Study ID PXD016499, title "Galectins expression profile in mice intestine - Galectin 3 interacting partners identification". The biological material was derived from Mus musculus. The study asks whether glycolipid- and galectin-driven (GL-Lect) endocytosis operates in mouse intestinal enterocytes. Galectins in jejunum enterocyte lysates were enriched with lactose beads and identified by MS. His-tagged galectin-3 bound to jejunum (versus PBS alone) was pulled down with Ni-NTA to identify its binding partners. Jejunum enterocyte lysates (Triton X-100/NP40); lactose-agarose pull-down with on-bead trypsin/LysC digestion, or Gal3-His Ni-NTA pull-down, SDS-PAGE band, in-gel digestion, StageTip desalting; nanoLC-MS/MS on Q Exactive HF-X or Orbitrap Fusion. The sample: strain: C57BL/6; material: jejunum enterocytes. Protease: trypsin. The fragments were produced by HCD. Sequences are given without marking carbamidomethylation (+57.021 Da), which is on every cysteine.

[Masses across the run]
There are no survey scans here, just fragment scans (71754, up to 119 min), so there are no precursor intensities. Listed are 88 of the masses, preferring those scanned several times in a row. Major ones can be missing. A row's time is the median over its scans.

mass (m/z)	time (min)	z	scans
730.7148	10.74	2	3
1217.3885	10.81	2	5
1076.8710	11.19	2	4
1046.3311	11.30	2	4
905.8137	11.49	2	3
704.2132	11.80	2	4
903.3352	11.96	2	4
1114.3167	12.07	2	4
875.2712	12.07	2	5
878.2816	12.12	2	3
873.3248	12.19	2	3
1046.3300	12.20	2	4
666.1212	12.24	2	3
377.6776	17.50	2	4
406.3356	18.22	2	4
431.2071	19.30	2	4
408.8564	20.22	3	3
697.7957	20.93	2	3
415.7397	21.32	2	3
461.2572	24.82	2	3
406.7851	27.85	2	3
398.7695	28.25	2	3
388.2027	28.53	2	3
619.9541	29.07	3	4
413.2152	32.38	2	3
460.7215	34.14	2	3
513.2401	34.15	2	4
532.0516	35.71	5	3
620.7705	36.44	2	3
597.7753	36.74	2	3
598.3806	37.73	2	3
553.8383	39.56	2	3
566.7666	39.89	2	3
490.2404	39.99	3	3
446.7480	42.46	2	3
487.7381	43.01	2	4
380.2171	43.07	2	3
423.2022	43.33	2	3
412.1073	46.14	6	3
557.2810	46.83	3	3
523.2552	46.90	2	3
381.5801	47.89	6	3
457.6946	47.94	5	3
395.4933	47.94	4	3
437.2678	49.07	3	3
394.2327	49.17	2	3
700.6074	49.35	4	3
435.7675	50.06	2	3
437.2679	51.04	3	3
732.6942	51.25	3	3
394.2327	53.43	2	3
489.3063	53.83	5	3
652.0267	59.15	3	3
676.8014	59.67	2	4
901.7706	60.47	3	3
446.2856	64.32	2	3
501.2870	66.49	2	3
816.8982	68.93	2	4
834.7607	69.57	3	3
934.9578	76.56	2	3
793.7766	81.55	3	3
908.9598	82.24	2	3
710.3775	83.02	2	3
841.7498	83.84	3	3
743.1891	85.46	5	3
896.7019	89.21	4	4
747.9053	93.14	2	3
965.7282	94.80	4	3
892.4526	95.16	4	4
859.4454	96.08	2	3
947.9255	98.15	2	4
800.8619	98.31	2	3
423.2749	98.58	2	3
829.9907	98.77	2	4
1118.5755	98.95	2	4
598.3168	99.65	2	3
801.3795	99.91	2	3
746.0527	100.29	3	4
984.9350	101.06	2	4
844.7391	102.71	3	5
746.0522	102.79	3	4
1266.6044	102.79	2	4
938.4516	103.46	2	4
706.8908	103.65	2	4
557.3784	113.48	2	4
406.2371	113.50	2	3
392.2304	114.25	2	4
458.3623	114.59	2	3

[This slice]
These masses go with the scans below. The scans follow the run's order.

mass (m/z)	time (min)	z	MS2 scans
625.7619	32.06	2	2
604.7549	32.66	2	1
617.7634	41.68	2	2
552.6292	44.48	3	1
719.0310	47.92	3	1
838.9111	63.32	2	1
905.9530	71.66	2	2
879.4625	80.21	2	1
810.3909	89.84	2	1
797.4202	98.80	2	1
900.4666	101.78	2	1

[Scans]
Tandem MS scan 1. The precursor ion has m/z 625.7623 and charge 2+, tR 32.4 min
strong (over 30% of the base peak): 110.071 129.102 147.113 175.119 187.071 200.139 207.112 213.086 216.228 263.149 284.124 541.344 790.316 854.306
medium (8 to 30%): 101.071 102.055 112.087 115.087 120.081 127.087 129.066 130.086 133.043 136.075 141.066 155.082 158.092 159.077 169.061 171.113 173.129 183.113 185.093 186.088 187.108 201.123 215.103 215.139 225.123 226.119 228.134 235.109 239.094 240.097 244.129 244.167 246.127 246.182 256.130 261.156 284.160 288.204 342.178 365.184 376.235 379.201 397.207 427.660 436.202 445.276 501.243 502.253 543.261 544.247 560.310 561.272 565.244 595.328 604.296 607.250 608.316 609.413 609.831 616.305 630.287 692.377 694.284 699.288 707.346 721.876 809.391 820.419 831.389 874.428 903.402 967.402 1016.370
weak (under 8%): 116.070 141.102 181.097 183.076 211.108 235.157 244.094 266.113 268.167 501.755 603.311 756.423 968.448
Plausible peptides:
1) (+26)-EGALCEENM(ox)R (leaning)
Annotated peaks: 284.124 is b3+; 213.086 is b2+; 175.119 is y1+; 854.306 is y6+; 790.316 is y6-CH4SO+; 256.130 is a3+; 694.284 is y5+; 185.093 is a2+; 967.402 is y7+; 102.055 is Imm-E; 630.287 is y5-CH4SO+; 903.402 is y7-CH4SO+; 501.243 is y4-CH4SO+; 397.207 is b4+; 158.092 is y1-NH3+; 436.202 is y3+; 133.043 is Imm-C(cam); 565.244 is y4+; 379.201 is b4-H2O+; 112.087 is Imm-R-NH3; 427.660 is y6++; 266.113 is b3-H2O+

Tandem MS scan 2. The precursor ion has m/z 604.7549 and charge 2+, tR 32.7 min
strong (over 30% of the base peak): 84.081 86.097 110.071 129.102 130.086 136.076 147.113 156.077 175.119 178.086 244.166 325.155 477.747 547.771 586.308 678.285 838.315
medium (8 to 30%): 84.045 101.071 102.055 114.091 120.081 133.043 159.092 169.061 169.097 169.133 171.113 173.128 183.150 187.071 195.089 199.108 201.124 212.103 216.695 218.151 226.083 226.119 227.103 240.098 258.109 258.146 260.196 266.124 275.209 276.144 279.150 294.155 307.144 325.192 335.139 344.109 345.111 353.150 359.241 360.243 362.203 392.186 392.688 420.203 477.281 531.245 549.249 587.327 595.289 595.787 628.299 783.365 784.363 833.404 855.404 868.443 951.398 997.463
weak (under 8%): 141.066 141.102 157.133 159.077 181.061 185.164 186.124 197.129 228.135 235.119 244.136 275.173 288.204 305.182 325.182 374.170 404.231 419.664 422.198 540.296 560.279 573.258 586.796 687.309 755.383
Plausible peptides:
1) EGALCEENMR (confident)
Annotated peaks: 86.097 is Imm-L/I; 838.315 is y6+; 175.119 is y1+; 678.285 is y5+; 187.071 is b2+; 258.109 is b3+; 549.249 is y4+; 169.061 is b2-H2O+; 951.398 is y7+; 84.045 is Imm-E-H2O; 102.055 is a1+; 420.203 is y3+; 133.043 is Imm-C(cam); 531.245 is y4-H2O+; 240.098 is b3-H2O+; 159.077 is a2+; 419.664 is y6++

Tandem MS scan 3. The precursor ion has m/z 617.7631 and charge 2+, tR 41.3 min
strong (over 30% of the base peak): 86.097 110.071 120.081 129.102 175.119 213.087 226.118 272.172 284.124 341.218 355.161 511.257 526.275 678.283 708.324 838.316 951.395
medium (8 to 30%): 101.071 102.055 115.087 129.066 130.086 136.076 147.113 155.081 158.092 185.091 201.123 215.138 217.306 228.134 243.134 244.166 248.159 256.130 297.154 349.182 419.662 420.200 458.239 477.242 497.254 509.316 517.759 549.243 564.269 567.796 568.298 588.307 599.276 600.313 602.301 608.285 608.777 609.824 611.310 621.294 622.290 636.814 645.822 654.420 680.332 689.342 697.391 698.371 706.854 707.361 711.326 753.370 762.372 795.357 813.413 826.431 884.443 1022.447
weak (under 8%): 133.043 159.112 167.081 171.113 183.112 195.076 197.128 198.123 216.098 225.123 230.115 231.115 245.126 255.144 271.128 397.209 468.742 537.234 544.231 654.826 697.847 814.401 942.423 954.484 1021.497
Against scan 2, this peptide measures about 26.02 Da heavier. The peaks in common include scan 2's y1+, y3+, y4+, y5+, y6+, y6++ and y7+. Moved by the same mass: scan 2's b2+ to 213.087, b3+ to 284.124.
Plausible peptides:
1) (+26)-EGALCEENMR (fairly confident)
Annotated peaks: 838.316 is y6+; 284.124 is b3+; 213.087 is b2+; 175.119 is y1+; 86.097 is Imm-L/I; 678.283 is y5+; 951.395 is y7+; 549.243 is y4+; 256.130 is a3+; 185.091 is a2+; 158.092 is y1-NH3+; 419.662 is y6++; 1022.447 is y8+; 420.200 is y3+; 102.055 is Imm-E; 397.209 is b4+; 133.043 is Imm-C(cam); 195.076 is b2-H2O+

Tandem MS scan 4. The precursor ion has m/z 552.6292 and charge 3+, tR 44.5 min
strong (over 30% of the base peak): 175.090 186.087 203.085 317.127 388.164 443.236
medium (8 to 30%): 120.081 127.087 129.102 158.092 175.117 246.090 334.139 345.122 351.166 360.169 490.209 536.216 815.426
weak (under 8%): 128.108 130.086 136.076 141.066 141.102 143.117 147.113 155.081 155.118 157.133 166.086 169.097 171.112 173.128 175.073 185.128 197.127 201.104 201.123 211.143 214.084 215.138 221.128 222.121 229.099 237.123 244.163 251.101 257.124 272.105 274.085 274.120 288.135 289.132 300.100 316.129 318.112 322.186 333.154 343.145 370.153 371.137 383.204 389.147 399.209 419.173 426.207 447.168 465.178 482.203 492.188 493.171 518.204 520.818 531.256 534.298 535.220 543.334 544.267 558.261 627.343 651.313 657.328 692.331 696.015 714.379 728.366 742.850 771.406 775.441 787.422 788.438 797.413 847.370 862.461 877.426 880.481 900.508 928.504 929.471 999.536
Plausible peptides:
1) VRELESTIAVDPGNR (confident)
Annotated peaks: 443.236 is y4+; 158.092 is y1-NH3+; 815.426 is b7+; 120.081 is b2-NH3++; 175.117 is y1+; 728.366 is y7+; 797.413 is b7-H2O+; 558.261 is y5+; 657.328 is y6+; 222.121 is y4++; 928.504 is b8+; 999.536 is b9+; 627.343 is b5+; 900.508 is a8+; 426.207 is y4-NH3+; 692.331 is y13-NH3++; 714.379 is b6+; 399.209 is b7-H2O++

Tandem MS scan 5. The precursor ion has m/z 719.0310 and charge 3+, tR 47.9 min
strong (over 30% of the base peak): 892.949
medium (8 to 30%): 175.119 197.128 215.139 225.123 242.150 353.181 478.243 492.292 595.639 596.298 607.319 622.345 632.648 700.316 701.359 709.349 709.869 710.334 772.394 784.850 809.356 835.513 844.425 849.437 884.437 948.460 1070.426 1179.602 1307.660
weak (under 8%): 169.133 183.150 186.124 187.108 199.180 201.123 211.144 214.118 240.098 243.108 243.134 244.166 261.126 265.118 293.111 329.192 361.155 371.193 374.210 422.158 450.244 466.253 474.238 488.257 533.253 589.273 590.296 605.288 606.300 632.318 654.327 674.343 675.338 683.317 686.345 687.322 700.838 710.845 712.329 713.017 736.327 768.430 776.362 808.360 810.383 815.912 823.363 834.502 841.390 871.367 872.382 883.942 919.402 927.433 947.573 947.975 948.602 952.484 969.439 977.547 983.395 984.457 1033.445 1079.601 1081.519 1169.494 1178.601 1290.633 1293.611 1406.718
Plausible peptides:
1) ELQPGSHVQSDKEIDAFVR (confident)
Annotated peaks: 892.949 is y16++; 215.139 is a2+; 492.292 is y4+; 175.119 is y1+; 225.123 is b2-H2O+; 1307.660 is y11+; 948.460 is y17-NH3++; 844.425 is y15++; 353.181 is b3-H2O+; 607.319 is y5+; 1179.602 is y10+; 884.437 is y16-NH3++; 595.639 is y16+++; 849.437 is y7+; 242.150 is int LQ; 772.394 is y13++; 478.243 is int PGSHV; 371.193 is b3+; 977.547 is y8+; 243.134 is b2+; 606.300 is int PGSHVQ; 883.942 is y16-H2O++; 947.975 is y17-H2O++; 590.296 is y10++; 654.327 is y11++; 713.017 is precursor-H2O+++; 815.912 is y14++; 1290.633 is y11-NH3+; 1406.718 is y12+
Probable second peptide in the scan: AGNNMLLVGVHGPR/2 at m/z 717.89, with 243.108 is b3+; 329.192 is y3+; 466.253 is y4+; 622.345 is y6+; 947.573 is y9+

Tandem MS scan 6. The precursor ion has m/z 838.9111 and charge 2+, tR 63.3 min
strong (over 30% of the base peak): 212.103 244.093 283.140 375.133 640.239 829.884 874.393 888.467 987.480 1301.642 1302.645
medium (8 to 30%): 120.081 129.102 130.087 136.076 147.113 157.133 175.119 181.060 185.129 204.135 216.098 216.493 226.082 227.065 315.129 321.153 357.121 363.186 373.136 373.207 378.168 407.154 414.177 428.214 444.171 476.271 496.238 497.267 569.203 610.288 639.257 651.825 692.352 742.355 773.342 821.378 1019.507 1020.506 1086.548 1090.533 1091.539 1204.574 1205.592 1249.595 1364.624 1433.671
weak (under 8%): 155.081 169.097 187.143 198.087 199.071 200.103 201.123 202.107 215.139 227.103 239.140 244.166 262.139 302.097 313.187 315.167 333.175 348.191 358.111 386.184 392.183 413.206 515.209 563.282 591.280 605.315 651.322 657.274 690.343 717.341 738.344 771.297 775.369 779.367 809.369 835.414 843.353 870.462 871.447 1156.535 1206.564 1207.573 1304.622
Plausible peptides:
1) LAQDYVLTYNYEGK (confident)
Annotated peaks: 987.480 is y8+; 874.393 is y7+; 136.076 is Imm-Y; 129.102 is y1-H2O+; 147.113 is y1+; 1086.548 is y9+; 773.342 is y6+; 610.288 is y5+; 204.135 is y2+; 315.129 is int AQD; 130.087 is y1-NH3+; 1364.624 is y11+; 157.133 is a2+; 496.238 is y4+; 428.214 is b4+; 407.154 is int QDY; 185.129 is b2+; 1249.595 is y10+; 378.168 is int DYV; 333.175 is y3+; 313.187 is b3+; 591.280 is b5+; 690.343 is b6+; 563.282 is a5+; 315.167 is y3-H2O+; 738.344 is y12-NH3++
Probable second peptide in the scan: QDMPNAMPVSELTDK/2 at m/z 838.39, with 244.093 is b2+; 262.139 is y2+; 363.186 is y3+; 375.133 is b3+; 476.271 is y4+; 605.315 is y5+; 888.467 is y8+; 1019.507 is y9+; 1301.642 is y12+

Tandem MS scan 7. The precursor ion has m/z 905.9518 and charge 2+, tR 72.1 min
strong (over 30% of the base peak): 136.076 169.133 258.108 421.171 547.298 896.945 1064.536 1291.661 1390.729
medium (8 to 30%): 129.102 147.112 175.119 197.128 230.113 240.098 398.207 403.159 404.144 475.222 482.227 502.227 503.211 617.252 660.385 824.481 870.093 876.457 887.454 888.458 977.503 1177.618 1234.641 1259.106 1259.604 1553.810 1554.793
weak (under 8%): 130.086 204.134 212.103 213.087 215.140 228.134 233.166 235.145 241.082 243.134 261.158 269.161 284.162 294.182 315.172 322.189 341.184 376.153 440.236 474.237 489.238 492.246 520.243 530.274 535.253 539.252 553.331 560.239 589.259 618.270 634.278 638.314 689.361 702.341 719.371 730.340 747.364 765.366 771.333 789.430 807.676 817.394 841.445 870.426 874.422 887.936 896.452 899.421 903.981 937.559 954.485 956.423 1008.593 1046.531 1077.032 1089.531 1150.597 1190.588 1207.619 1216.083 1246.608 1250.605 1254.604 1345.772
Plausible peptides:
1) QEYVGGLSTSEIPQFR (confident)
Annotated peaks: 547.298 is y4+; 1291.661 is y12+; 1064.536 is y9+; 896.945 is precursor-H2O++; 421.171 is b3+; 136.076 is Imm-Y; 258.108 is b2+; 1390.729 is y13+; 1234.641 is y11+; 977.503 is y8+; 175.119 is y1+; 876.457 is y7+; 660.385 is y5+; 1553.810 is y14+; 617.252 is b6-NH3+; 240.098 is b2-H2O+; 404.144 is b3-NH3+; 403.159 is b3-H2O+; 1177.618 is y10+; 502.227 is b4-H2O+; 230.113 is a2+; 503.211 is b4-NH3+; 789.430 is y6+; 520.243 is b4+; 730.340 is b7-NH3+; 560.239 is b5-NH3+; 243.134 is int EI; 530.274 is y4-NH3+; 228.134 is int GGL; 241.082 is b2-NH3+; 215.140 is int EI-CO; 322.189 is y2+; 747.364 is b7+; 719.371 is a7+; 492.246 is a4+; 634.278 is b6+; 1046.531 is y9-H2O+

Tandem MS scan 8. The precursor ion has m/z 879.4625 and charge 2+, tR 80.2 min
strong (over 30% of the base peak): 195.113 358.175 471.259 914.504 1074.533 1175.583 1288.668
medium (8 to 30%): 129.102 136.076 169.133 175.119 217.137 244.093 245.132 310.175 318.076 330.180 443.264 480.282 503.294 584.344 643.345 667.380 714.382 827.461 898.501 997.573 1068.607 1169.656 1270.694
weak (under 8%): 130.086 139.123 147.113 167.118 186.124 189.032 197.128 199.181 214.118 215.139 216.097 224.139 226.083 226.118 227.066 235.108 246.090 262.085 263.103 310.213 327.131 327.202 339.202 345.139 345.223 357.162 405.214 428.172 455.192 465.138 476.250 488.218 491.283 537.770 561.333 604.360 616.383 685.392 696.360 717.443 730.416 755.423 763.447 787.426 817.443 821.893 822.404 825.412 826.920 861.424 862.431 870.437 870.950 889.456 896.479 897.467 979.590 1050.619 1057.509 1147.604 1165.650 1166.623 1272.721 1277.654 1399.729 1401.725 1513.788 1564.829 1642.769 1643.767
Plausible peptides:
1) LMNETTAVALAYGIYK (confident)
Annotated peaks: 898.501 is y8+; 997.573 is y9+; 217.137 is a2+; 1169.656 is y11+; 1270.694 is y12+; 1068.607 is y10+; 714.382 is y6+; 643.345 is y5+; 136.076 is Imm-Y; 827.461 is y7+; 245.132 is b2+; 310.175 is y2+; 480.282 is y4+; 129.102 is y1-H2O+; 147.113 is y1+; 1513.788 is y14+; 327.131 is int NET-H2O; 345.139 is int NET; 870.950 is precursor-NH3++; 488.218 is b4+; 130.086 is y1-NH3+; 405.214 is int LAYG

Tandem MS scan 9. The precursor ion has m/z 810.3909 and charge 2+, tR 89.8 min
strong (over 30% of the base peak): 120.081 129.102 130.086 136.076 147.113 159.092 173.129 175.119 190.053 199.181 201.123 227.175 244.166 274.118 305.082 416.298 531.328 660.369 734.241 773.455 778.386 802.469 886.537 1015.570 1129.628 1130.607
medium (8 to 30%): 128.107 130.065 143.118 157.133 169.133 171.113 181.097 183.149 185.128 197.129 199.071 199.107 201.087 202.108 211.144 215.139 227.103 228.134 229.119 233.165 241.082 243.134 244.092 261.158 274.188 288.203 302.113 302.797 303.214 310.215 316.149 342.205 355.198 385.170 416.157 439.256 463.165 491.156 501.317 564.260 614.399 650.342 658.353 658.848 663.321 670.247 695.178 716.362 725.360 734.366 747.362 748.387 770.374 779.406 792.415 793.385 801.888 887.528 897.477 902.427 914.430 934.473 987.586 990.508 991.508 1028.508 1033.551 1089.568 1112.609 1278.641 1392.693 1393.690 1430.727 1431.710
Plausible peptides:
1) (ac)-M(ox)DWNEILEDIRK (confident)
Annotated peaks: 773.455 is y6+; 190.053 is b1+; 159.092 is Imm-W; 1129.628 is y9+; 416.298 is y3+; 734.241 is b5+; 886.537 is y7+; 147.113 is y1+; 660.369 is y5+; 129.102 is y1-H2O+; 305.082 is b2+; 1015.570 is y8+; 778.386 is precursor-CH4SO++; 130.086 is y1-NH3+; 531.328 is y4+; 463.165 is a3+; 491.156 is b3+; 303.214 is y2+; 1430.727 is y11+; 241.082 is b2-CH4SO+; 416.157 is int DWN; 801.888 is precursor-NH3++; 670.247 is b5-CH4SO+; 1112.609 is y9-NH3+; 658.353 is y10++

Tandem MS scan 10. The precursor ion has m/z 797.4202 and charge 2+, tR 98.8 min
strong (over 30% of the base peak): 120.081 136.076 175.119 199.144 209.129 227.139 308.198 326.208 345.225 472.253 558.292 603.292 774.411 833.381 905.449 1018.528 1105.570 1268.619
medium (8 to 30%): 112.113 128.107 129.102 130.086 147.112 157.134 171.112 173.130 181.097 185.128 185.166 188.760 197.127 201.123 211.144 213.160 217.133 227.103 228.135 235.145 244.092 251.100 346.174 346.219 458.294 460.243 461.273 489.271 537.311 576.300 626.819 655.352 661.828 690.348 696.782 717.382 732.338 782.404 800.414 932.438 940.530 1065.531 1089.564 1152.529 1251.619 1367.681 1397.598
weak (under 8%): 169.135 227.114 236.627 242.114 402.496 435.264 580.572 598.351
Plausible peptides:
1) (+26)-ISVYSIMGGSIDGLR (fairly confident)
Annotated peaks: 774.411 is y8+; 905.449 is y9+; 209.129 is b2-H2O+; 227.139 is b2+; 558.292 is b5-H2O+; 136.076 is Imm-Y; 308.198 is b3-H2O+; 1105.570 is y11+; 326.208 is b3+; 345.225 is y3+; 1268.619 is y12+; 175.119 is y1+; 199.144 is a2+; 1018.528 is y10+; 717.382 is y7+; 489.271 is b4+; 1367.681 is y13+; 576.300 is b5+; 201.123 is int SI; 171.112 is int GL; 460.243 is y4+; 173.130 is int SI-CO; 1251.619 is y12-NH3+; 251.100 is int YS; 461.273 is a4+; 112.113 is a1+

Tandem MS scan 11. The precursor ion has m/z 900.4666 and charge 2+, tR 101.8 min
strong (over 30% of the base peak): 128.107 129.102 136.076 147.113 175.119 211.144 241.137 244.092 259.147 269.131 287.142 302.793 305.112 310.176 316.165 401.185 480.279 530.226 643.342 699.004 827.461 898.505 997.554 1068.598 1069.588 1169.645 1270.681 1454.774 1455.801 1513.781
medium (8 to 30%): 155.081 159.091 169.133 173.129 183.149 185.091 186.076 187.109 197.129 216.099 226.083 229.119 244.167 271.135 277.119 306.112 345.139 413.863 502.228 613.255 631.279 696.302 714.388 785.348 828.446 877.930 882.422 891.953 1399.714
Compared with scan 8, this peptide measures about 42.01 Da heavier. Recurring here: that scan's y6+, y7+, y8+, y9+, y10+, y11+, y12+ and y14+. Moved by the same mass: that scan's b2+ to 287.142, b4+ to 530.226.
Plausible peptides:
1) (+26)-LM(ox)NETTAVALAYGIYK (fairly confident)
Annotated peaks: 898.505 is y8+; 259.147 is a2+; 269.131 is b2-H2O+; 1270.681 is y12+; 1068.598 is y10+; 401.185 is b3+; 997.554 is y9+; 1169.645 is y11+; 244.092 is int NE; 530.226 is b4+; 129.102 is y1-H2O+; 480.279 is y4+; 136.076 is Imm-Y; 1513.781 is y14+; 310.176 is y2+; 147.113 is y1+; 287.142 is b2+; 827.461 is y7+; 643.342 is y5+; 714.388 is y6+; 891.953 is precursor-NH3++; 345.139 is int NET; 631.279 is b5+; 785.348 is b7-H2O+; 502.228 is a4+; 226.083 is int NE-H2O; 613.255 is b5-H2O+

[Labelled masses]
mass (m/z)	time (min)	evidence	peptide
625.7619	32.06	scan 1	(+26)-EGALCEENM(ox)R (uncertain)
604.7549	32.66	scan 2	EGALCEENMR
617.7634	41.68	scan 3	(+26)-EGALCEENMR
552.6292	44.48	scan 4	VRELESTIAVDPGNR
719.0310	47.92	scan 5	ELQPGSHVQSDKEIDAFVR
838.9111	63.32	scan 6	LAQDYVLTYNYEGK
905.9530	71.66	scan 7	QEYVGGLSTSEIPQFR
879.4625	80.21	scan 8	LMNETTAVALAYGIYK
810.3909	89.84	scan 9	(ac)-M(ox)DWNEILEDIRK
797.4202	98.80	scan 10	(+26)-ISVYSIMGGSIDGLR
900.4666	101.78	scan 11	(+26)-LM(ox)NETTAVALAYGIYK